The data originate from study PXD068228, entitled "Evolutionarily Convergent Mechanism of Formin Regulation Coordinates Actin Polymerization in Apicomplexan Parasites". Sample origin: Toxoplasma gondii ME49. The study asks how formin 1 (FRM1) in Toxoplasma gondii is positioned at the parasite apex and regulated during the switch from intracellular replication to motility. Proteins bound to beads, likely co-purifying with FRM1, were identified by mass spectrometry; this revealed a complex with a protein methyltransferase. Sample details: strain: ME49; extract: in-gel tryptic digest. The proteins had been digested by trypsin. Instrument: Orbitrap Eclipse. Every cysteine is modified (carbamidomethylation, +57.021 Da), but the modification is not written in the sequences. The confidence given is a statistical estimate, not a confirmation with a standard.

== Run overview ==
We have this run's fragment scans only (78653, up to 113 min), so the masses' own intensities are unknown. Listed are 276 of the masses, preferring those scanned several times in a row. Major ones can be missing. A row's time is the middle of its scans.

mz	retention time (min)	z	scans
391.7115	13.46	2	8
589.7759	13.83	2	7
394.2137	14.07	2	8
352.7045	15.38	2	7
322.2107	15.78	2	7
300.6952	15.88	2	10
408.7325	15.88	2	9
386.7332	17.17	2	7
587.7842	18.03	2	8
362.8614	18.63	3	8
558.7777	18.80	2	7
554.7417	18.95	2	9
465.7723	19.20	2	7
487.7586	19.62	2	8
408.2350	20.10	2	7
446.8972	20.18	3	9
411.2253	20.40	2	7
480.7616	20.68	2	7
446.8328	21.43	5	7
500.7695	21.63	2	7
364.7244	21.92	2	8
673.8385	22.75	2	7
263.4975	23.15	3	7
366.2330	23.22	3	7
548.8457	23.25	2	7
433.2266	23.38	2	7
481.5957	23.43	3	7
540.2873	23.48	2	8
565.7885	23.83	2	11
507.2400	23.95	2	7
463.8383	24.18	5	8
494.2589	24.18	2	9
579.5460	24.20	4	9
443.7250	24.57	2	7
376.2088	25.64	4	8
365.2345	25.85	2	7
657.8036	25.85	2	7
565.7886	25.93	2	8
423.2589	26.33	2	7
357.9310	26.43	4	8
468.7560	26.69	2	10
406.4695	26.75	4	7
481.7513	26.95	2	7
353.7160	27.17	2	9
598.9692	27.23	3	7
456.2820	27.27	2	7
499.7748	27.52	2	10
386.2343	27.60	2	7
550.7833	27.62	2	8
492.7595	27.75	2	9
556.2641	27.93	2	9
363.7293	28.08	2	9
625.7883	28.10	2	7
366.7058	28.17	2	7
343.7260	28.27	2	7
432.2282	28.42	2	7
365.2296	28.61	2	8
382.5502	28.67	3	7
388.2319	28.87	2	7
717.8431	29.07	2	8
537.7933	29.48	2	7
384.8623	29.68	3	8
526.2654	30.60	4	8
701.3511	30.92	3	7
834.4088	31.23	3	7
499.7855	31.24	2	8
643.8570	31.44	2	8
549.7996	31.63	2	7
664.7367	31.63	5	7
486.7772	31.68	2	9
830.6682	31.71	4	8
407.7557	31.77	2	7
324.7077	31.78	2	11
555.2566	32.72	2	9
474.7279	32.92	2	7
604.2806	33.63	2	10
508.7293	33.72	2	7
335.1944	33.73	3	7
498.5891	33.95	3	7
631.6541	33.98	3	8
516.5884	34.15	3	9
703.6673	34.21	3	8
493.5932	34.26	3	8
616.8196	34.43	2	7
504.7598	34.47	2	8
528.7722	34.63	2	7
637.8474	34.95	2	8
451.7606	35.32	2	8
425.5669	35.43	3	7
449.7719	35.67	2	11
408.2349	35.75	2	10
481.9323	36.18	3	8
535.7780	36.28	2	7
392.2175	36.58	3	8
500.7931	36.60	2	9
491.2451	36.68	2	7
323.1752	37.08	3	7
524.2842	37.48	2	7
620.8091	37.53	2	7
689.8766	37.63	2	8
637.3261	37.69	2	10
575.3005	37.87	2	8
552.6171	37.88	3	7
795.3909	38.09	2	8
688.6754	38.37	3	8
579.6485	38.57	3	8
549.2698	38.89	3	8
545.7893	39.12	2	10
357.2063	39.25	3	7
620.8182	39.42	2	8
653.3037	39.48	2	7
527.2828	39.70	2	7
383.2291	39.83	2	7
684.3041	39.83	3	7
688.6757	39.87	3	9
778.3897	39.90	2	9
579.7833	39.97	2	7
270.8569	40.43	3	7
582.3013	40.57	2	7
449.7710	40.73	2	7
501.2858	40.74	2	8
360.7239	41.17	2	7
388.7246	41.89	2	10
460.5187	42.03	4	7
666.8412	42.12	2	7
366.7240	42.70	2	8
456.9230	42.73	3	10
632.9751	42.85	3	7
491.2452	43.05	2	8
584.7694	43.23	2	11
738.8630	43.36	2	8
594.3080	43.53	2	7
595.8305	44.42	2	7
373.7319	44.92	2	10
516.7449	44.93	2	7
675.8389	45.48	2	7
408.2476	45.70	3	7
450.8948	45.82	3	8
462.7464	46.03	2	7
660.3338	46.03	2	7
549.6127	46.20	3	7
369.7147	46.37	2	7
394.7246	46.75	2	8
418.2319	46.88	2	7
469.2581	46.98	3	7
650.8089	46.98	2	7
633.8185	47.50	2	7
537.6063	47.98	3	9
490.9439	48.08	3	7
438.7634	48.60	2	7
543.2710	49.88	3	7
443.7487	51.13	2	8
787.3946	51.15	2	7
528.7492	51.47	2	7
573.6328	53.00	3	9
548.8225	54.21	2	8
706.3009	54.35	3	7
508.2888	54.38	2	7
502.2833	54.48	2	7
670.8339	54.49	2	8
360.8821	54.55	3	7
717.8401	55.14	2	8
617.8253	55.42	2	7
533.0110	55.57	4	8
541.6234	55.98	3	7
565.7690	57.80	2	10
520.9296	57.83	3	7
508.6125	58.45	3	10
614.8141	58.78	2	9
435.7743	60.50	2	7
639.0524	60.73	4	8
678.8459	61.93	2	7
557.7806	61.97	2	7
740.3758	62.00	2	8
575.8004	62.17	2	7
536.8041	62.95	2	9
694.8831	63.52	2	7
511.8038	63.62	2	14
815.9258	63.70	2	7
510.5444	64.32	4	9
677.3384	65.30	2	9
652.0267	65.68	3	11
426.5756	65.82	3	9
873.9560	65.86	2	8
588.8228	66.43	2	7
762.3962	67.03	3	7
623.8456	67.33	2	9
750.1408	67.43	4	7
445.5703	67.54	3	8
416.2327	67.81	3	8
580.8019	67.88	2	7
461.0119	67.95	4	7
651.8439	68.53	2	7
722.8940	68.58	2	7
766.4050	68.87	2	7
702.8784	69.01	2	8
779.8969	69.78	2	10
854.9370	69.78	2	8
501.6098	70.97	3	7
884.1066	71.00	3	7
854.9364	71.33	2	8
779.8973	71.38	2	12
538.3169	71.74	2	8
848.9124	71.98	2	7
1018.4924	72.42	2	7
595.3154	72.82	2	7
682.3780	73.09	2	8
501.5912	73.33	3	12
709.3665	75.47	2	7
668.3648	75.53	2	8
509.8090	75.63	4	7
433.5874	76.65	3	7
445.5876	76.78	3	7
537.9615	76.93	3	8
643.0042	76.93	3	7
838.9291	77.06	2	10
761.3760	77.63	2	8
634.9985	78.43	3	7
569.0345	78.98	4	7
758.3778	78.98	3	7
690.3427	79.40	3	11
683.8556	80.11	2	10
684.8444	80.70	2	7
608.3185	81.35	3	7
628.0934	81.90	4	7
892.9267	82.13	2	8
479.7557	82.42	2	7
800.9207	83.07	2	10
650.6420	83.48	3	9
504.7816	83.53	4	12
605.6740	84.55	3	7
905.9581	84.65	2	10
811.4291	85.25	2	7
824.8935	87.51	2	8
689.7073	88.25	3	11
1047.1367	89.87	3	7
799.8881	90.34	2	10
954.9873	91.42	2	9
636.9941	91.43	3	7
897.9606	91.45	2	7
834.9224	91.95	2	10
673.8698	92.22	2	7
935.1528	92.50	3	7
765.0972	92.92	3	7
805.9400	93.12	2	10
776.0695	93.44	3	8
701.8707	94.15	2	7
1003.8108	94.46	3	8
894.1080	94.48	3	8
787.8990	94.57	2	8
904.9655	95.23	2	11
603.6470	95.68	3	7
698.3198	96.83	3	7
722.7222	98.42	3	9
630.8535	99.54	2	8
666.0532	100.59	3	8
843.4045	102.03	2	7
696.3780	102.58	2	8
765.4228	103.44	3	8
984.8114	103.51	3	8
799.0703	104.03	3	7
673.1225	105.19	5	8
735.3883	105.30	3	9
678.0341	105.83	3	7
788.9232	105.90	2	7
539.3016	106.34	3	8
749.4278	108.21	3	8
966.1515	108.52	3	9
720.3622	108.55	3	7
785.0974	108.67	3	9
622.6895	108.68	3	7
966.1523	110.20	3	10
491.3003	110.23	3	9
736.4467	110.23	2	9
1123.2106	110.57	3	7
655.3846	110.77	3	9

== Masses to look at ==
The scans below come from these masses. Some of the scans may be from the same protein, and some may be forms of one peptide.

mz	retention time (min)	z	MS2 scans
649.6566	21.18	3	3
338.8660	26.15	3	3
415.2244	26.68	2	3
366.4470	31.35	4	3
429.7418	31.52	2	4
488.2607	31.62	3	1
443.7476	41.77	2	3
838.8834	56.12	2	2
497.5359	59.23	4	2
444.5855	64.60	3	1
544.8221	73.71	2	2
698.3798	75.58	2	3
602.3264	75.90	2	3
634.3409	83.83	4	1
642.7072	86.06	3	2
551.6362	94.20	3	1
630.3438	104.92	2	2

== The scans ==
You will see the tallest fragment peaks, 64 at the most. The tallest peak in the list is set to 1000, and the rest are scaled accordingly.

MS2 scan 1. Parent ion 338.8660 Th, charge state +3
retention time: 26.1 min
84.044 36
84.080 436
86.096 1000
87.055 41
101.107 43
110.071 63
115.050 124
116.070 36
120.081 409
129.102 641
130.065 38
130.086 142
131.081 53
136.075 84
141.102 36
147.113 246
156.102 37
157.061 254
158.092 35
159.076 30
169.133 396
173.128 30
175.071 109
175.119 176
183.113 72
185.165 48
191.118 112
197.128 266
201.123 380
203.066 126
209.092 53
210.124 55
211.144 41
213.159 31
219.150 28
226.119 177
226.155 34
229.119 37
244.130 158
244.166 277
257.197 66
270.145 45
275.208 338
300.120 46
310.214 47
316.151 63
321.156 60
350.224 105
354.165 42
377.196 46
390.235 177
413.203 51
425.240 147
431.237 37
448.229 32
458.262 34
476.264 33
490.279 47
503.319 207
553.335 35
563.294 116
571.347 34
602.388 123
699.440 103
Fragment annotation: y1+ +K = 147.113, y2+ +K = 275.208, y3+ +D = 390.235, y4+ +I = 503.319, y5+ +V = 602.388, y6+ +P = 699.440, y6++ = 350.224, b2+ +SD = 203.066, b3+ +L = 316.151, b4+ +P = 413.203, y1-H2O+ = 129.102, y1-NH3+ = 130.086, y2-H2O+ = 257.197, a2+ = 175.071, int LPV = 310.214, int DLPV = 425.240, int PVIDK = 553.335, immonium K-NH3 = 84.080, immonium L/I = 86.096, immonium K = 101.107
Top candidate: SDLPVIDKK
Assignment confidence: very strong
Protein: Autophagy-related protein (TGME49_254120, A0A125YKY6)

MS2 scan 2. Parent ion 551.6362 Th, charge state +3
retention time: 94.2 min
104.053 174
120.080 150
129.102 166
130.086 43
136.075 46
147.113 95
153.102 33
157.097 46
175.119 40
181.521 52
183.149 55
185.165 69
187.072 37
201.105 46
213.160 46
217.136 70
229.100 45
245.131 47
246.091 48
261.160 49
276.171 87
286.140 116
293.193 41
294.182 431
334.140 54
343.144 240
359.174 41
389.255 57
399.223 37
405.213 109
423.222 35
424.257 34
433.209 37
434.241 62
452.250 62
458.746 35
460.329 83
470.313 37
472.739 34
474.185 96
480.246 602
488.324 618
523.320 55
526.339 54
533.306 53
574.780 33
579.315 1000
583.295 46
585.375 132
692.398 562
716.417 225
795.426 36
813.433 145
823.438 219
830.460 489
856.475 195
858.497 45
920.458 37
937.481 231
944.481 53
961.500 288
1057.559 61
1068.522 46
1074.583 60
Fragment annotation: y1+ +K = 147.113, y2+ +F = 294.182, y3+ +E = 423.222, y4+ +G = 480.246, y5+ +V = 579.315, y6+ +L = 692.398, y7+ +M = 823.438, y8+ +N = 937.481, y9+ +M = 1068.522, y10++ +P = 583.295, b2+ +KF = 276.171, b3+ +L = 389.255, b4+ +V = 488.324, b5+ +P = 585.375, b5++ = 293.193, b6+ +M = 716.417, b7+ +N = 830.460, b8+ +M = 961.500, b9+ +L = 1074.583, y1-H2O+ = 129.102, y1-NH3+ = 130.086, y3-H2O+ = 405.213, y8-NH3+ = 920.458, y10-NH3++ = 574.780, b4-H2O+ = 470.313, b7-NH3+ = 813.433, b8-NH3+ = 944.481, b8-NH3++ = 472.739, b9-NH3+ = 1057.559, a4+ = 460.329, int VG = 157.097, int LV-CO = 185.165, int GE = 187.072, int PM-CO = 201.105, int LV = 213.160, int ML-CO = 217.136, int PM = 229.100, int ML = 245.131, int MN = 246.091, int FL = 261.160, int VGE = 286.140, int GEF = 334.140, int PMN = 343.144, int NML = 359.174, int LVGE = 399.223, int VGEF = 433.209, int PMNM = 474.185, immonium M = 104.053, immonium F = 120.080
Top candidate: KFLVPMNMLVGEFK
Assignment confidence: very strong
Protein: Autophagy-related protein (TGME49_254120, A0A125YKY6)

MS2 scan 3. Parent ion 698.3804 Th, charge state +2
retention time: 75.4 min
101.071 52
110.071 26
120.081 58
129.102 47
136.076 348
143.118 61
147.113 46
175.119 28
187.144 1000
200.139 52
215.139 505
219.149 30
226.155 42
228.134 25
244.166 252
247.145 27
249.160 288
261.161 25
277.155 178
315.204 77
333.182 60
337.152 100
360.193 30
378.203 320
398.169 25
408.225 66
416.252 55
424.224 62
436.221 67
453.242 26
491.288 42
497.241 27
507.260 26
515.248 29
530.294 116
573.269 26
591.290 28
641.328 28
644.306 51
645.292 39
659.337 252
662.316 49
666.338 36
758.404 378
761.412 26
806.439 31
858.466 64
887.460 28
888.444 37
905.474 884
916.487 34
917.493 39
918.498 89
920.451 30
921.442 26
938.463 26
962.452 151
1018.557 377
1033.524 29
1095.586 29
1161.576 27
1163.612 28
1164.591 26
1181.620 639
Fragment annotation: y1+ +K = 147.113, y2+ +P = 244.166, y3+ +A = 315.204, y4+ +T = 416.252, y5+ +N = 530.294, y6+ +E = 659.337, y7+ +V = 758.404, y8+ +F = 905.474, y8++ = 453.242, y9+ +L = 1018.557, y10+ +Y = 1181.620, b2+ +TI = 215.139, b3+ +Y = 378.203, b4+ +L = 491.288, y1-H2O+ = 129.102, y2-H2O+ = 226.155, y6-H2O+ = 641.328, y8-H2O+ = 887.460, y8-NH3+ = 888.444, y10-H2O+ = 1163.612, y10-NH3+ = 1164.591, b3-H2O+ = 360.193, a2+ = 187.144, int FV-CO = 219.149, int FV = 247.145, int IY-CO = 249.160, int LF = 261.161, int IY = 277.155, int YLF = 424.224, immonium F = 120.081, immonium Y = 136.076
Top candidate: TIYLFVENTAPK
Assignment confidence: very strong
Protein: Autophagy-related protein (TGME49_254120, A0A125YKY6)

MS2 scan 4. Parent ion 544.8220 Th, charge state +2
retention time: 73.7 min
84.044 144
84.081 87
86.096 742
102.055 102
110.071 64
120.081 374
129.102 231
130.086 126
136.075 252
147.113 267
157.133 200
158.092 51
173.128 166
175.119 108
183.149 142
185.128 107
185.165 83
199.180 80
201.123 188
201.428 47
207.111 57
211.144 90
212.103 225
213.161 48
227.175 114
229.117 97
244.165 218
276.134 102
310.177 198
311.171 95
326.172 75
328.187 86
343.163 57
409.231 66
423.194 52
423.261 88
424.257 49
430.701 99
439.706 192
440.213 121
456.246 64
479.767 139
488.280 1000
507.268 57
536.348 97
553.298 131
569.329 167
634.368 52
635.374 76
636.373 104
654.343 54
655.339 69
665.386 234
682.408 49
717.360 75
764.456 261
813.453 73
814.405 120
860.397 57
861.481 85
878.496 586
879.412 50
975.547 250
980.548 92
Fragment annotation: y1+ +K = 147.113, y2+ +Y = 310.177, y3+ +L = 423.261, y4+ +L = 536.348, y5+ +E = 665.386, y6+ +V = 764.456, y7+ +N = 878.496, y8+ +P = 975.547, y8++ = 488.280, b2+ +LP = 211.144, b4+ +NV = 424.257, b5+ +E = 553.298, y1-H2O+ = 129.102, y1-NH3+ = 130.086, y8-NH3++ = 479.767, a2+ = 183.149, int LL-CO = 199.180, int VE-CO = 201.123, int PN = 212.103, int LL = 227.175, int VE = 229.117, int PNV = 311.171, int NVE = 343.163, int PNVE = 440.213, int NVEL = 456.246, immonium E-H2O = 84.044, immonium K-NH3 = 84.081, immonium L/I = 86.096, immonium E = 102.055, immonium Y = 136.075
Top candidate: LPNVELLYK
Assignment confidence: very strong
Protein: Phospholipase/carboxylesterase (TGME49_254690, S8FDB7)

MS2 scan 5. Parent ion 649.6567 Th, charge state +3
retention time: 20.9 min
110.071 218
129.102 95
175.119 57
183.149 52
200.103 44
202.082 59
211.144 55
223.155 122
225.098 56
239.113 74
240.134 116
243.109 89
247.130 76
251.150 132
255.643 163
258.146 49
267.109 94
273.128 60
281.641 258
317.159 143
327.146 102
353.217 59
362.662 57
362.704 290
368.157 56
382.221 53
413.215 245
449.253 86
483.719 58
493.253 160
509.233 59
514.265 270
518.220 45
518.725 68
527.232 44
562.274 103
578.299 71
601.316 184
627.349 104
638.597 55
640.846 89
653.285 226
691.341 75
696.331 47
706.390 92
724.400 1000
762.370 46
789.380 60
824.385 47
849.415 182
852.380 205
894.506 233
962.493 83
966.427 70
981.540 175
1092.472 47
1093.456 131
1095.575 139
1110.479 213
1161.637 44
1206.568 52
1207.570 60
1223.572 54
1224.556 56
Fragment annotation: y3+ +HEK = 413.215, y4+ +T = 514.265, y5+ +L = 627.349, y6+ +P = 724.400, y6++ = 362.704, y8+ +GL = 894.506, y9+ +S = 981.540, y10+ +N = 1095.575, b2+ +HI = 251.150, b4+ +NQ = 493.253, b4++ = 247.130, b5+ +C = 653.285, b5++ = 327.146, b6++ +A = 362.662, b7+ +Q = 852.380, b8+ +N = 966.427, b8++ = 483.719, b9++ +S = 527.232, b10+ +G = 1110.479, b11+ +L = 1223.572, y1-H2O+ = 129.102, y2-H2O+ = 258.146, y6-H2O+ = 706.390, b10-H2O+ = 1092.472, b10-NH3+ = 1093.456, a2+ = 223.155, a7+ = 824.385, int LP-CO = 183.149, int AQ = 200.103, int NS = 202.082, int LP = 211.144, int TH = 239.113, int NQ = 243.109, int HE = 267.109, int THE = 368.157, int PLTH = 449.253, int PLTHE = 578.299, immonium H = 110.071
Top candidate: HINQCAQNSGLPLTHEK
Assignment confidence: very strong
Protein: Autophagy-related protein (TGME49_254120, A0A125YKY6)

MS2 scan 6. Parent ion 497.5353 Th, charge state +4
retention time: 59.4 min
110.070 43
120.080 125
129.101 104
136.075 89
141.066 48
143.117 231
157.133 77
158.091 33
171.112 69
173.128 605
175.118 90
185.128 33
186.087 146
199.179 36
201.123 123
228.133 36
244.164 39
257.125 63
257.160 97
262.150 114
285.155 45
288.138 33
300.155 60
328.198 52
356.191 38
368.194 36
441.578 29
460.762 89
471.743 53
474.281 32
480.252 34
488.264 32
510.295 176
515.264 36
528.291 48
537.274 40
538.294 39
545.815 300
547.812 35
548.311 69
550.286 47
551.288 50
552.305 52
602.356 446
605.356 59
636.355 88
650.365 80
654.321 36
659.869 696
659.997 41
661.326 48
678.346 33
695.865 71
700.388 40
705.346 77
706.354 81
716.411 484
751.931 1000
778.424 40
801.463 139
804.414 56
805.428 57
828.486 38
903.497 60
Fragment annotation: y1+ +R = 175.118, y5+ = 636.355, y7++ +QR = 460.762, y8++ +V = 510.295, y9++ +A = 545.815, y10++ +L = 602.356, y11++ +D = 659.869, y12++ +I = 716.411, y13++ +A = 751.931, y14++ +V = 801.463, b2+ +SL = 201.123, y1-NH3+ = 158.091, y2-NH3+ = 257.160, y7-NH3+ = 903.497, b5-H2O+ = 368.194, b7-H2O+ = 538.294, a2+ = 173.128, int LG-CO = 143.117, int AI-CO = 157.133, int LG = 171.112, int AI = 185.128, int GGA = 186.087, int VQ = 228.133, int GGAV = 285.155, int AID = 300.155, immonium H = 110.070
Top candidate: SLGGAVAIDLAVQRPHQVR
Assignment confidence: very strong
Protein: Phospholipase/carboxylesterase (TGME49_254690, S8FDB7)

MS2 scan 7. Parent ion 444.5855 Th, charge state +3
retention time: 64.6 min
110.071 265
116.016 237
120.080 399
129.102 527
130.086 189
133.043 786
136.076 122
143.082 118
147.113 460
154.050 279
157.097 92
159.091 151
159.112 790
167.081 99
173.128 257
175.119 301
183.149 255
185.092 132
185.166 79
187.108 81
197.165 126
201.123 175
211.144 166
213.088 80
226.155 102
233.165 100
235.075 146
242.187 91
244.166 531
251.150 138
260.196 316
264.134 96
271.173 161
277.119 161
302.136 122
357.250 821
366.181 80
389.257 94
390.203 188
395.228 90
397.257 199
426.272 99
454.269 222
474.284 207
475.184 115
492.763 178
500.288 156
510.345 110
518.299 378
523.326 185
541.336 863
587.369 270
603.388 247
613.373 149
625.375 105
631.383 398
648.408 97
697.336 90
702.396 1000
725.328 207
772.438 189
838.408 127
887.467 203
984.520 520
Fragment annotation: y1+ +K = 147.113, y2+ +L = 260.196, y3+ +P = 357.250, y5+ +PS = 541.336, y5++ = 271.173, b2+ +KL = 242.187, b3+ +F = 389.257, b4+ +E = 518.299, b5+ +L = 631.383, y1-H2O+ = 129.102, y1-NH3+ = 130.086, y4-H2O+ = 426.272, y5-H2O+ = 523.326, b4-H2O+ = 500.288, b5-H2O+ = 613.373, a5+ = 603.388, int LFE = 390.203, int PSPL = 395.228, immonium F = 120.080, immonium C(cam) = 133.043
Top candidate: KLFELCPSPLK
Assignment confidence: very strong
Protein: Phospholipase/carboxylesterase (TGME49_254690, S8FDB7)

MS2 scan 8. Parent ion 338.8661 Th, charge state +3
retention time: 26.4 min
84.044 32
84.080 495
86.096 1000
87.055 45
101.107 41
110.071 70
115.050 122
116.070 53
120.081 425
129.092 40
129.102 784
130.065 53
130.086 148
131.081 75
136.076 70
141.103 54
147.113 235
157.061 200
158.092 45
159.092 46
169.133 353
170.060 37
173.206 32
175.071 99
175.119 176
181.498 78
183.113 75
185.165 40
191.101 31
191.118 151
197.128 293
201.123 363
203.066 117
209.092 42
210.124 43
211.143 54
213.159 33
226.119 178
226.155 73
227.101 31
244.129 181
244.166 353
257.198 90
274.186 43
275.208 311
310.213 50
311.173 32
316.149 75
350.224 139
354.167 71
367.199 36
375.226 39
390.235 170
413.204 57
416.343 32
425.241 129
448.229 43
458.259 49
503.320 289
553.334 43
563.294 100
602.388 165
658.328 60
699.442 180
The same precursor as scan 1 and at about the same time. Shared peaks include scan 1's b4+, y1+, y2+, y3+, y4+, y5+, y6+ and y6++.
Fragment annotation: y1+ +K = 147.113, y2+ +K = 275.208, y3+ +D = 390.235, y4+ +I = 503.320, y5+ +V = 602.388, y6+ +P = 699.442, y6++ = 350.224, b2+ +SD = 203.066, b3+ +L = 316.149, b4+ +P = 413.204, y1-H2O+ = 129.102, y1-NH3+ = 130.086, y2-H2O+ = 257.198, a2+ = 175.071, int LPV = 310.213, int DLPV = 425.241, int PVIDK = 553.334, immonium K-NH3 = 84.080, immonium L/I = 86.096, immonium K = 101.107
Top candidate: SDLPVIDKK
Assignment confidence: very strong
Protein: Autophagy-related protein (TGME49_254120, A0A125YKY6)

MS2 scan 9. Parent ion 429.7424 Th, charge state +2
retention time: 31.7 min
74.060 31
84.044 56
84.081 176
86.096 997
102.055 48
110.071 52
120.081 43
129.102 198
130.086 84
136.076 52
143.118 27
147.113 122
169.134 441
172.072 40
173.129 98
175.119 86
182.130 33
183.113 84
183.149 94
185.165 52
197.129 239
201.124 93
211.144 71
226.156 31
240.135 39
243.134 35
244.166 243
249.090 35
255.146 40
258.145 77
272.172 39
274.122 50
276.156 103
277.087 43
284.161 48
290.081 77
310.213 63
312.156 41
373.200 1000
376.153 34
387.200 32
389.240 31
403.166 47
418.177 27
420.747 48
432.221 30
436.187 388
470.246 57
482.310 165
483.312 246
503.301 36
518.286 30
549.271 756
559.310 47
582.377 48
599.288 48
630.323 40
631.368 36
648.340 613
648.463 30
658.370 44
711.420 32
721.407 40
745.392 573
Fragment annotation: y1+ +K = 147.113, y2+ +E = 276.156, y3+ +C = 436.187, y4+ +I = 549.271, y5+ +V = 648.340, y6+ +P = 745.392, y6++ = 373.200, b2+ +IP = 211.144, b3+ +V = 310.213, y1-H2O+ = 129.102, y1-NH3+ = 130.086, y2-H2O+ = 258.145, y3-H2O+ = 418.177, y5-H2O+ = 630.323, a2+ = 183.149, int PV-CO = 169.134, int PV = 197.129, int IC = 274.122, int CE = 290.081, int ICE = 403.166, int PVIC = 470.246, int PVICE = 599.288, immonium E-H2O = 84.044, immonium K-NH3 = 84.081, immonium L/I = 86.096, immonium E = 102.055
Top candidate: IPVICEK
Assignment confidence: very strong
Protein: Autophagy-related protein (TGME49_254120, A0A125YKY6)

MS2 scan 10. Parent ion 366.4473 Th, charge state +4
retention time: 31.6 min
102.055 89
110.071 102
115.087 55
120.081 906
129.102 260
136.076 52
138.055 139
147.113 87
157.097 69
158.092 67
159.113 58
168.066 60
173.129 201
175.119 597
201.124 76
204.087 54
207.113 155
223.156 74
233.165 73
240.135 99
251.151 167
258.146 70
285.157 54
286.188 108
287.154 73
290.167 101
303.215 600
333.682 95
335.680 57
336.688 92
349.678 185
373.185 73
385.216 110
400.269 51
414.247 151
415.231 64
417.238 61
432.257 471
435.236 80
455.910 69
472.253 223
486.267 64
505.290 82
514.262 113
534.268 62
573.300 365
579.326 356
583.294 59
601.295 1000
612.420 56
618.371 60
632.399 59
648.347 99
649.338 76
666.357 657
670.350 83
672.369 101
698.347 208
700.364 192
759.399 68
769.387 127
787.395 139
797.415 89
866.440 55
Fragment annotation: y1+ +R = 175.119, y2+ +K = 303.215, y3+ +E = 432.257, y4+ +F = 579.326, y4++ = 290.167, y5+ +S = 666.357, y5++ = 333.682, y11+++ = 455.910, b5++ = 285.157, b6+ +E = 698.347, b6++ = 349.678, b7+ +V = 797.415, y1-NH3+ = 158.092, y2-NH3+ = 286.188, y3-H2O+ = 414.247, y3-NH3+ = 415.231, y5-H2O+ = 648.347, b8-H2O+ = 866.440, a2+ = 157.097, a6+ = 670.350, int SI-CO = 173.129, int SI = 201.124, int EK-H2O = 240.135, int EK = 258.146, int SIRD = 472.253, int IRDE = 514.262, immonium E = 102.055, immonium F = 120.081
Top candidate: PSIRDEVSFEKR
Assignment confidence: very strong
Protein: Autophagy-related protein (TGME49_254120, A0A125YKY6)

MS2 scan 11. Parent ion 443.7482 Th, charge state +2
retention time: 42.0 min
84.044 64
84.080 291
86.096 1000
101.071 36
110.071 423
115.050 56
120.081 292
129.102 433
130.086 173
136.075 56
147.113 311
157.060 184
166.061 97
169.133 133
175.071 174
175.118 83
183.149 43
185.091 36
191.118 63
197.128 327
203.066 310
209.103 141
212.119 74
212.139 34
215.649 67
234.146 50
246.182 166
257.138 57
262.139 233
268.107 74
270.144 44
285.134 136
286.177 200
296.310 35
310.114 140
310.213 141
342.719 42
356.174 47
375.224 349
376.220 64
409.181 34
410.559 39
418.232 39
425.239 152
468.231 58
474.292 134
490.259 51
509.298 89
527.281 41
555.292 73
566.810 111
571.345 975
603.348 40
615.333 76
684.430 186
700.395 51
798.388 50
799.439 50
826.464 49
Relative to scan 1, the neutral mass is about 128.09 Da lighter. Recurring here: scan 1's b2+ and y1+. Shifted by that mass, divided by the ion's charge: scan 1's y3+ to 262.139 (y2+ here), y4+ to 375.224 (y3+ here), y5+ to 474.292 (y4+ here), y6+ to 571.345 (y5+ here), y6++ to 286.177 (y5++ here).
Fragment annotation: y1+ +K = 147.113, y2+ +D = 262.139, y3+ +I = 375.224, y4+ +V = 474.292, y5+ +P = 571.345, y5++ = 286.177, y6+ +L = 684.430, y6++ = 342.719, b2+ +SD = 203.066, y1-H2O+ = 129.102, y1-NH3+ = 130.086, a2+ = 175.071, int PV-CO = 169.133, int PV = 197.128, int LPV = 310.213, int DLPV = 425.239, immonium K-NH3 = 84.080, immonium L/I = 86.096
Top candidate: SDLPVIDK
Assignment confidence: very strong
Protein: Autophagy-related protein (TGME49_254120, A0A125YKY6)

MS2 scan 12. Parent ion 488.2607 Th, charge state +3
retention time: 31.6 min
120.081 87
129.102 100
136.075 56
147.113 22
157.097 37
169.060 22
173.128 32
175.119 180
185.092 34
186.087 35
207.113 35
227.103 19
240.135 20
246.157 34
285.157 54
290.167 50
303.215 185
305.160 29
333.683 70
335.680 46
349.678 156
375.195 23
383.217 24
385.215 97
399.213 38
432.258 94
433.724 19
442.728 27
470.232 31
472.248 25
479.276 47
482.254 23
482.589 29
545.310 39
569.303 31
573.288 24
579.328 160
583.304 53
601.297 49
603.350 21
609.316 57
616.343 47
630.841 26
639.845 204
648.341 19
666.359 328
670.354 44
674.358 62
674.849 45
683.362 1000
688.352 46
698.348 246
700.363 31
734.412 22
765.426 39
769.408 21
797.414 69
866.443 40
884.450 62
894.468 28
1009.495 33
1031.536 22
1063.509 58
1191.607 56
The same neutral mass as scan 10, at another charge and at about the same time. Shared peaks include that scan's b7+, y1+, y2+, y3+, y4+, y4++, y5+ and y5++.
Fragment annotation: y1+ +R = 175.119, y2+ +K = 303.215, y3+ +E = 432.258, y4+ +F = 579.328, y4++ = 290.167, y5+ +S = 666.359, y5++ = 333.683, y6+ +V = 765.426, y6++ = 383.217, y7+ +E = 894.468, y8+ +D = 1009.495, y9++ +R = 583.304, y10++ +I = 639.845, y11++ +S = 683.362, b2+ +PS = 185.092, b5+ +IRD = 569.303, b5++ = 285.157, b6+ +E = 698.348, b6++ = 349.678, b7+ +V = 797.414, b7++ = 399.213, b8+ +S = 884.450, b8++ = 442.728, y5-H2O+ = 648.341, y10-H2O++ = 630.841, y11-H2O++ = 674.358, y11-NH3++ = 674.849, b8-H2O+ = 866.443, b8-H2O++ = 433.724, a2+ = 157.097, a6+ = 670.354, prec-H2O+++ = 482.254, prec-NH3+++ = 482.589, immonium F = 120.081
Top candidate: PSIRDEVSFEKR
Assignment confidence: very strong
Protein: Autophagy-related protein (TGME49_254120, A0A125YKY6)

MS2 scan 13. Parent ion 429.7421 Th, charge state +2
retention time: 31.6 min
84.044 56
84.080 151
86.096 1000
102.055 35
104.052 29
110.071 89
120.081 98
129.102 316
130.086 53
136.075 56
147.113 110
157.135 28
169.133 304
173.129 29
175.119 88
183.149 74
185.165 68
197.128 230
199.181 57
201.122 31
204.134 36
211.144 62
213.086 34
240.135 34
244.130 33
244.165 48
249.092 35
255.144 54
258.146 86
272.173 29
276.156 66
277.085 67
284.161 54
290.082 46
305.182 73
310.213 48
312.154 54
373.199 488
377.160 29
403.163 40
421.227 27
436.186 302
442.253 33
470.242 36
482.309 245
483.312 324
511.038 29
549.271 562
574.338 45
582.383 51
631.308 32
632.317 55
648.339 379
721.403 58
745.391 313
Same precursor as scan 9 and at about the same time. Recurring here: that scan's b3+, y1+, y2+, y3+, y4+, y5+, y6+ and y6++.
Fragment annotation: y1+ +K = 147.113, y2+ +E = 276.156, y3+ +C = 436.186, y4+ +I = 549.271, y5+ +V = 648.339, y6+ +P = 745.391, y6++ = 373.199, b2+ +IP = 211.144, b3+ +V = 310.213, y1-H2O+ = 129.102, y1-NH3+ = 130.086, y2-H2O+ = 258.146, y5-NH3+ = 631.308, a2+ = 183.149, prec-NH3++ = 421.227, int PV-CO = 169.133, int PV = 197.128, int CE = 290.082, int ICE = 403.163, int PVIC = 470.242, immonium E-H2O = 84.044, immonium K-NH3 = 84.080, immonium L/I = 86.096, immonium E = 102.055
Top candidate: IPVICEK
Assignment confidence: very strong
Protein: Autophagy-related protein (TGME49_254120, A0A125YKY6)

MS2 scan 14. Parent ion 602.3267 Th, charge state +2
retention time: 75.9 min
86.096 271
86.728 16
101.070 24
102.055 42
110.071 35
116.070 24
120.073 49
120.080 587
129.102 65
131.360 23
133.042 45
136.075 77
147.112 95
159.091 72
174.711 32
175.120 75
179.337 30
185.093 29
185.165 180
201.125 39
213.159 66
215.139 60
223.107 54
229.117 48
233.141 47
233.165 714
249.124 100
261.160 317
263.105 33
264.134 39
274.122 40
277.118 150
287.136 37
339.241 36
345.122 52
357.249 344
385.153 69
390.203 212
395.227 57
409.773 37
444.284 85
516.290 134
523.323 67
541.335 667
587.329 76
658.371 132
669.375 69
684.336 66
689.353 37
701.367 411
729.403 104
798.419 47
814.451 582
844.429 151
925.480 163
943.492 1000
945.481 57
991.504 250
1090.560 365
Relative to scan 7, the neutral mass is about 128.10 Da lighter. Shared peaks include scan 7's y1+, y3+ and y5+. Moved by the same mass: that scan's b3+ to 261.160 (b2+ here), b4+ to 390.203 (b3+ here).
Fragment annotation: y1+ +K = 147.112, y3+ +PL = 357.249, y4+ +S = 444.284, y5+ +P = 541.335, y6+ +C = 701.367, y7+ +L = 814.451, y8+ +E = 943.492, y9+ +F = 1090.560, b2+ +LF = 261.160, b3+ +E = 390.203, y1-H2O+ = 129.102, y3-H2O+ = 339.241, y5-H2O+ = 523.323, y6-NH3+ = 684.336, y8-H2O+ = 925.480, a2+ = 233.165, int PS = 185.093, int FE-CO = 249.124, int LC = 274.122, int FE = 277.118, int CPS = 345.122, int PSPL = 395.227, immonium L/I = 86.096, immonium E = 102.055, immonium F = 120.080, immonium C(cam) = 133.042
Top candidate: LFELCPSPLK
Assignment confidence: very strong
Protein: Phospholipase/carboxylesterase (TGME49_254690, S8FDB7)

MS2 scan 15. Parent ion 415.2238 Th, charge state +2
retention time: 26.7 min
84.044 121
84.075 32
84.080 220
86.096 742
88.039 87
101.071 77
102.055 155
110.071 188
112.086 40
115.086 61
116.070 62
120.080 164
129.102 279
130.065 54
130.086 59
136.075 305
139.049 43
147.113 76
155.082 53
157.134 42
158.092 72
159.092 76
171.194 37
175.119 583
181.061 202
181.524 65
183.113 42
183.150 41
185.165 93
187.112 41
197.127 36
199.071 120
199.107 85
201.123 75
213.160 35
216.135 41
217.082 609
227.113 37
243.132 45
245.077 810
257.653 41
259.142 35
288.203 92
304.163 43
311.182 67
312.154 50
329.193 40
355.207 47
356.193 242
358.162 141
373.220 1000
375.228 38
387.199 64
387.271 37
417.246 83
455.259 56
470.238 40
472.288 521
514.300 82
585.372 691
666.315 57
Fragment annotation: y1+ +R = 175.119, y3+ +PT = 373.220, y4+ +V = 472.288, y5+ +L = 585.372, b2+ +DE = 245.077, b3+ +L = 358.162, y1-NH3+ = 158.092, y2-NH3+ = 259.142, y3-H2O+ = 355.207, y3-NH3+ = 356.193, y4-NH3+ = 455.259, a1+ = 88.039, a2+ = 217.082, int LV-CO = 185.165, int VP = 197.127, int PT = 199.107, int LV = 213.160, immonium E-H2O = 84.044, immonium L/I = 86.096, immonium E = 102.055, immonium R-NH3 = 112.086
Top candidate: DELVPTR
Assignment confidence: very strong
Protein: Phospholipase/carboxylesterase (TGME49_254690, S8FDB7)

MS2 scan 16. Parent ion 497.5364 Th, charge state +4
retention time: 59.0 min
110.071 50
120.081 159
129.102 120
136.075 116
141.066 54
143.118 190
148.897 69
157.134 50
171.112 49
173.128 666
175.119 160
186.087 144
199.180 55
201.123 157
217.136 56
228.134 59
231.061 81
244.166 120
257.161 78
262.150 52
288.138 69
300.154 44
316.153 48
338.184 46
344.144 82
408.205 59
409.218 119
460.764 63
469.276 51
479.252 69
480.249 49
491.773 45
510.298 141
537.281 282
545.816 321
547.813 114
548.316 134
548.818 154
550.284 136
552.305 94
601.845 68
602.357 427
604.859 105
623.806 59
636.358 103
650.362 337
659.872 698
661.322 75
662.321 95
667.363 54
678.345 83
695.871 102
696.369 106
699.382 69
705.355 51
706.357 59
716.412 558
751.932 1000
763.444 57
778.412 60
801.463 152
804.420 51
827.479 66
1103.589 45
The same precursor as scan 6 and at about the same time. Recurring here: that scan's y7++, y8++, y9++, y10++, y11++, y12++, y13++ and y14++.
Fragment annotation: y1+ +R = 175.119, y5+ = 636.358, y7++ +QR = 460.764, y8++ +V = 510.298, y9++ +A = 545.816, y10++ +L = 602.357, y11++ +D = 659.872, y12++ +I = 716.412, y13++ +A = 751.932, y14++ +V = 801.463, b2+ +SL = 201.123, y2-NH3+ = 257.161, a2+ = 173.128, int LG-CO = 143.118, int LG = 171.112, int GGA = 186.087, int VQ = 228.134, int AID = 300.154, immonium H = 110.071
Top candidate: SLGGAVAIDLAVQRPHQVR
Assignment confidence: very strong
Protein: Phospholipase/carboxylesterase (TGME49_254690, S8FDB7)

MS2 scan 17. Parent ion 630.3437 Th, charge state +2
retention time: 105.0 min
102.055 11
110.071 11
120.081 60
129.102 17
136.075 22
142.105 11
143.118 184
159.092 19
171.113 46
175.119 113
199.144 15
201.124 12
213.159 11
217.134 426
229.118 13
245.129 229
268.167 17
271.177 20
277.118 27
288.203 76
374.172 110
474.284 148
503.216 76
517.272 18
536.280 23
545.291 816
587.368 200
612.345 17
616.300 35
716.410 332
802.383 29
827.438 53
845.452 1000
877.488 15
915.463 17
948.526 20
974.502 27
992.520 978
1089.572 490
Fragment annotation: y1+ +R = 175.119, y2+ +L = 288.203, y3+ +W = 474.284, y4+ +L = 587.368, y5+ +E = 716.410, y6+ +E = 845.452, y7+ +F = 992.520, y8+ +P = 1089.572, y8++ = 545.291, b2+ +GL = 171.113, b3+ +P = 268.167, y2-NH3+ = 271.177, y6-H2O+ = 827.438, y7-H2O+ = 974.502, y8-H2O++ = 536.280, a2+ = 143.118, int PF-CO = 217.134, int PF = 245.129, int FE = 277.118, int PFE = 374.172, int PFEE = 503.216, int PFEEL = 616.300, immonium E = 102.055, immonium F = 120.081, immonium W = 159.092
Top candidate: GLPFEELWLR
Assignment confidence: very strong
Protein: Phospholipase/carboxylesterase (TGME49_254690, S8FDB7)

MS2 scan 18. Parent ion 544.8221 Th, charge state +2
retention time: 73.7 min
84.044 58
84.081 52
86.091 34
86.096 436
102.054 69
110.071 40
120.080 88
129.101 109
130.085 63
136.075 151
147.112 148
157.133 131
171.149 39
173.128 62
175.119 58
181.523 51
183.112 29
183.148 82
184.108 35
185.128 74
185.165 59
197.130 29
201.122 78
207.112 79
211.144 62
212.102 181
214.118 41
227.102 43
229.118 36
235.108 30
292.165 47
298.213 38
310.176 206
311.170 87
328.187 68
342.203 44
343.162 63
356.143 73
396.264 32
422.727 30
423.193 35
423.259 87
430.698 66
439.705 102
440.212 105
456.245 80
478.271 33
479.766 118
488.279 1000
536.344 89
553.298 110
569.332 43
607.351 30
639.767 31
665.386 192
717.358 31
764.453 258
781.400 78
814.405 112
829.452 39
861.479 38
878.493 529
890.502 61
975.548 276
Same precursor as scan 4 and at about the same time. Shared peaks include scan 4's y2+, y3+, y4+, y5+, y6+, y7+, y8+ and y8++.
Fragment annotation: y1+ +K = 147.112, y2+ +Y = 310.176, y3+ +L = 423.259, y4+ +L = 536.344, y5+ +E = 665.386, y6+ +V = 764.453, y7+ +N = 878.493, y8+ +P = 975.548, y8++ = 488.279, b2+ +LP = 211.144, b5+ +NVE = 553.298, y1-H2O+ = 129.101, y1-NH3+ = 130.085, y2-H2O+ = 292.165, y8-NH3++ = 479.766, a2+ = 183.148, int PN-CO = 184.108, int VE-CO = 201.122, int PN = 212.102, int NV = 214.118, int VE = 229.118, int PNV = 311.170, int VEL = 342.203, int NVE = 343.162, int PNVE = 440.212, int NVEL = 456.245, immonium E-H2O = 84.044, immonium K-NH3 = 84.081, immonium L/I = 86.096, immonium E = 102.054, immonium Y = 136.075
Top candidate: LPNVELLYK
Assignment confidence: very strong
Protein: Phospholipase/carboxylesterase (TGME49_254690, S8FDB7)

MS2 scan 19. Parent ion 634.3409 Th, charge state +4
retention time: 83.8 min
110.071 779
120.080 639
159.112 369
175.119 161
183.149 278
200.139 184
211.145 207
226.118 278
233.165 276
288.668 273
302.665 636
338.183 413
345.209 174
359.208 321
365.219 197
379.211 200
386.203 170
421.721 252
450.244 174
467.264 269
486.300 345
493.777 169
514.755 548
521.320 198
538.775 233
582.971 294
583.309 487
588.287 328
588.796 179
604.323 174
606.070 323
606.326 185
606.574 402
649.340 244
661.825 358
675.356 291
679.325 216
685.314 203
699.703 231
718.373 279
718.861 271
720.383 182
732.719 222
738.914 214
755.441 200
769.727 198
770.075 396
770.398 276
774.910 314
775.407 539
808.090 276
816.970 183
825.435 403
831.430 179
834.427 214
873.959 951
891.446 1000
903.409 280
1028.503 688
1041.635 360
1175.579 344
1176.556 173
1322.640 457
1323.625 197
Fragment annotation: y1+ +R = 175.119, y3+ +GF = 379.211, y6+ +GNV = 649.340, y7+ +A = 720.383, y8+ +N = 834.427, y9+ +G = 891.446, y10+ +H = 1028.503, y10++ = 514.755, y11+ +F = 1175.579, y11++ = 588.287, y12+ +F = 1322.640, y12++ = 661.825, y13++ +I = 718.373, y14++ +L = 774.910, y15++ +T = 825.435, y16++ +P = 873.959, y16+++ = 582.971, y20+++ = 699.703, y21+++ +V = 732.719, y22+++ +Q = 775.407, y23++++ +P = 606.070, b2+ +LP = 211.145, b7++ = 359.208, b10++ +APT = 493.777, a2+ = 183.149, int PQ = 226.118, int PQVAA = 467.264, int PQVAAH = 604.323, immonium H = 110.071, immonium F = 120.080, y16+++ 13C = 583.309, y23++++ 13C = 606.326, y23++++ 13C2 = 606.574
Top candidate: LPQVAAHAPTLIFFHGNAGNVGFR
Assignment confidence: very strong
Protein: Phospholipase/carboxylesterase (TGME49_254690, S8FDB7)

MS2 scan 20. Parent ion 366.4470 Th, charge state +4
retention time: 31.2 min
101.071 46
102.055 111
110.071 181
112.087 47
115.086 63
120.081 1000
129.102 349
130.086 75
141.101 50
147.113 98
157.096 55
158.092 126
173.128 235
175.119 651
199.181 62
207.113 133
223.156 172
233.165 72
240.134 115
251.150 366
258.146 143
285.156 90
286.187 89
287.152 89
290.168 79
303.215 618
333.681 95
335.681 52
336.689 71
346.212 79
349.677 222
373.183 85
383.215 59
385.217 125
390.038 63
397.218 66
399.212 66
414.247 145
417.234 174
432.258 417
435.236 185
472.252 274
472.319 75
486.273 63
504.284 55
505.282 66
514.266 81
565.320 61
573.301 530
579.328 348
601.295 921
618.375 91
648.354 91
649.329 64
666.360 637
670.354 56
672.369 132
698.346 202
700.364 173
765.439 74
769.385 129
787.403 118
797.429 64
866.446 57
The same precursor as scan 10 and at about the same time. Shared peaks include scan 10's b7+, y1+, y2+, y3+, y4+, y4++, y5+ and y5++.
Fragment annotation: y1+ +R = 175.119, y2+ +K = 303.215, y3+ +E = 432.258, y4+ +F = 579.328, y4++ = 290.168, y5+ +S = 666.360, y5++ = 333.681, y6+ +V = 765.439, y6++ = 383.215, b5++ = 285.156, b6+ +E = 698.346, b6++ = 349.677, b7+ +V = 797.429, b7++ = 399.212, y1-NH3+ = 158.092, y2-NH3+ = 286.187, y3-H2O+ = 414.247, y5-H2O+ = 648.354, y5-NH3+ = 649.329, b8-H2O+ = 866.446, a2+ = 157.096, a6+ = 670.354, int EK-H2O = 240.134, int EK = 258.146, int SIRD = 472.252, int IRDE = 514.266, immonium E = 102.055, immonium R-NH3 = 112.087, immonium F = 120.081
Top candidate: PSIRDEVSFEKR
Assignment confidence: very strong
Protein: Autophagy-related protein (TGME49_254120, A0A125YKY6)

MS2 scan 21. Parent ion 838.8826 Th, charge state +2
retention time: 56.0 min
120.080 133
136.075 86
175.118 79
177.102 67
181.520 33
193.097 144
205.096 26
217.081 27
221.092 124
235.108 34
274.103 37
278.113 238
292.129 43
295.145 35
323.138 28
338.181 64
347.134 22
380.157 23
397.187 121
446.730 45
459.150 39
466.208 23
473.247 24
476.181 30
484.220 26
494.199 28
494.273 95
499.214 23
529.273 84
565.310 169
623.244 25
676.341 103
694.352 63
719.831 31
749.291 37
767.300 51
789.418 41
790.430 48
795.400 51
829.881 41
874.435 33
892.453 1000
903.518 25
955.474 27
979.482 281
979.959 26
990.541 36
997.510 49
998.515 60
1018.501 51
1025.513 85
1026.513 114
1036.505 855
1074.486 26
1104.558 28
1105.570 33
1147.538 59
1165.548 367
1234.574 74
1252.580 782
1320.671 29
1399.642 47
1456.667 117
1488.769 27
Fragment annotation: y1+ +R = 175.118, y2+ +Y = 338.181, y4+ +GV = 494.273, y5+ +A = 565.310, y6+ +E = 694.352, y7+ +T = 795.400, y8+ +P = 892.453, y8++ = 446.730, y9+ +S = 979.482, y10+ +G = 1036.505, y11+ +E = 1165.548, y12+ +S = 1252.580, y13+ +F = 1399.642, y14+ +G = 1456.667, b2+ +GY = 221.092, b3+ +G = 278.113, y6-H2O+ = 676.341, y8-H2O+ = 874.435, y10-H2O+ = 1018.501, y11-H2O+ = 1147.538, y12-H2O+ = 1234.574, y14-H2O++ = 719.831, b5-H2O+ = 494.199, b6-H2O+ = 623.244, b8-H2O+ = 767.300, a2+ = 193.097, prec-H2O++ = 829.881, int GF-CO = 177.102, int GF = 205.096, int SE = 217.081, int FS = 235.108, int SEG = 274.103, int GFS = 292.129, immonium F = 120.080, immonium Y = 136.075
Top candidate: GYGFSEGSPTEAGVYR
Assignment confidence: very strong
Protein: Phospholipase/carboxylesterase (TGME49_254690, S8FDB7)

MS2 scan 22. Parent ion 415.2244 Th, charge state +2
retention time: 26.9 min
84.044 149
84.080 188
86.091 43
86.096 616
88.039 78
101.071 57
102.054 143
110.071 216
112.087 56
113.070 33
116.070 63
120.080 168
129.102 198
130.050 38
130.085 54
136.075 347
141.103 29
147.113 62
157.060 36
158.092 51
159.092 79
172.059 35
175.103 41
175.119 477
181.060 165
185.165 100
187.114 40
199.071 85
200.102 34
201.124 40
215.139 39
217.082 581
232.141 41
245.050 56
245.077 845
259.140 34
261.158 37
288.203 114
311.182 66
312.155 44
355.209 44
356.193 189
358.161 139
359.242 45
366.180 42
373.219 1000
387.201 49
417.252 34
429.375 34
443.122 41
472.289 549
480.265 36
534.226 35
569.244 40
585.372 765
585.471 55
The same precursor as scan 15 and at about the same time. The peaks in common include that scan's b2+, b3+, y1+, y3+, y4+ and y5+.
Fragment annotation: y1+ +R = 175.119, y3+ +PT = 373.219, y4+ +V = 472.289, y5+ +L = 585.372, b2+ +DE = 245.077, b3+ +L = 358.161, y1-NH3+ = 158.092, y2-NH3+ = 259.140, y3-H2O+ = 355.209, y3-NH3+ = 356.193, a1+ = 88.039, a2+ = 217.082, immonium E-H2O = 84.044, immonium L/I = 86.096, immonium E = 102.054, immonium R-NH3 = 112.087
Top candidate: DELVPTR
Assignment confidence: very strong
Protein: Phospholipase/carboxylesterase (TGME49_254690, S8FDB7)

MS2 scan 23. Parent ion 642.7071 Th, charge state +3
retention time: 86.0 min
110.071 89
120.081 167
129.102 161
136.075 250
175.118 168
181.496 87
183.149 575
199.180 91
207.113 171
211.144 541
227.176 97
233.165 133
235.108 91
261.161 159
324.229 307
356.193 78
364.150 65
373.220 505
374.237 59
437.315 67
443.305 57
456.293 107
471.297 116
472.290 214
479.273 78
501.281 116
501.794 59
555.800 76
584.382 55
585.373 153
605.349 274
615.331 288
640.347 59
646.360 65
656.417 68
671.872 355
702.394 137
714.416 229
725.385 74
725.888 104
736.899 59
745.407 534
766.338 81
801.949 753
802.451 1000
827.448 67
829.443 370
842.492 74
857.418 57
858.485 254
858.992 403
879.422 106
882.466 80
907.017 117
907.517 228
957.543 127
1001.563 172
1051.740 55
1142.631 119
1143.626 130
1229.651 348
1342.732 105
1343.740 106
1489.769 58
Relative to scan 22, this peptide measures about 1096.67 Da heavier. Recurring here: scan 22's y1+, y3+, y4+ and y5+.
Fragment annotation: y1+ +R = 175.118, y3+ +PT = 373.220, y4+ +V = 472.290, y5+ +L = 585.373, y6+ +E = 714.416, y7+ +D = 829.443, y8+ +K = 957.543, y8++ = 479.273, y11+ +SGQ = 1229.651, y11++ = 615.331, y12+ +I = 1342.732, y12++ = 671.872, y13++ +F = 745.407, y14++ +L = 801.949, y15++ +I = 858.485, y16++ +P = 907.017, b2+ +LP = 211.144, b3+ +I = 324.229, b4+ +L = 437.315, b5+ +F = 584.382, y3-NH3+ = 356.193, y13-NH3++ = 736.899, a2+ = 183.149, int IL-CO = 199.180, int IL = 227.176, int LF-CO = 233.165, int LF = 261.161, int PILF = 471.297, immonium F = 120.081, y14++ 13C = 802.451, y15++ 13C = 858.992, y16++ 13C = 907.517, y12+ 13C = 1343.740
Top candidate: LPILFISGQKDELVPTR
Assignment confidence: very strong
Protein: Phospholipase/carboxylesterase (TGME49_254690, S8FDB7)

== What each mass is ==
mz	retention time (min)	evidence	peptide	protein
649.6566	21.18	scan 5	HINQCAQNSGLPLTHEK	Autophagy-related protein (A0A125YKY6)
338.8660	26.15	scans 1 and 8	SDLPVIDKK	Autophagy-related protein (A0A125YKY6)
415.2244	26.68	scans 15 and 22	DELVPTR	Phospholipase/carboxylesterase (S8FDB7)
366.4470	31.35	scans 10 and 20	PSIRDEVSFEKR	Autophagy-related protein (A0A125YKY6)
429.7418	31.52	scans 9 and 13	IPVICEK	Autophagy-related protein (A0A125YKY6)
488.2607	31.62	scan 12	PSIRDEVSFEKR	Autophagy-related protein (A0A125YKY6)
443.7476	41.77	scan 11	SDLPVIDK	Autophagy-related protein (A0A125YKY6)
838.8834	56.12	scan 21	GYGFSEGSPTEAGVYR	Phospholipase/carboxylesterase (S8FDB7)
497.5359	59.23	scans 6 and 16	SLGGAVAIDLAVQRPHQVR	Phospholipase/carboxylesterase (S8FDB7)
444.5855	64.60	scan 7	KLFELCPSPLK	Phospholipase/carboxylesterase (S8FDB7)
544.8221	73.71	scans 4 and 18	LPNVELLYK	Phospholipase/carboxylesterase (S8FDB7)
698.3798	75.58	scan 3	TIYLFVENTAPK	Autophagy-related protein (A0A125YKY6)
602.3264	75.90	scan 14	LFELCPSPLK	Phospholipase/carboxylesterase (S8FDB7)
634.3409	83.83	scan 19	LPQVAAHAPTLIFFHGNAGNVGFR	Phospholipase/carboxylesterase (S8FDB7)
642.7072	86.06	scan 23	LPILFISGQKDELVPTR	Phospholipase/carboxylesterase (S8FDB7)
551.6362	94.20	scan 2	KFLVPMNMLVGEFK	Autophagy-related protein (A0A125YKY6)
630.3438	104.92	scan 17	GLPFEELWLR	Phospholipase/carboxylesterase (S8FDB7)

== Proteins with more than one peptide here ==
- Scans 1, 2, 3, 5, 8, 9, 10, 11, 12, 13 and 20: 7 peptides of Autophagy-related protein (TGME49_254120, A0A125YKY6). These scans cover residues 2-13, 28-34, 38-60 and 66-94 of its 124 residues.
- Scans 4, 6, 7, 14, 15, 16, 17, 18, 19, 21, 22 and 23: 9 peptides of Phospholipase/carboxylesterase (TGME49_254690, S8FDB7). These scans cover residues 78-87, 103-135, 148-163, 192-210, 258-274 and 278-288 of its 497 residues.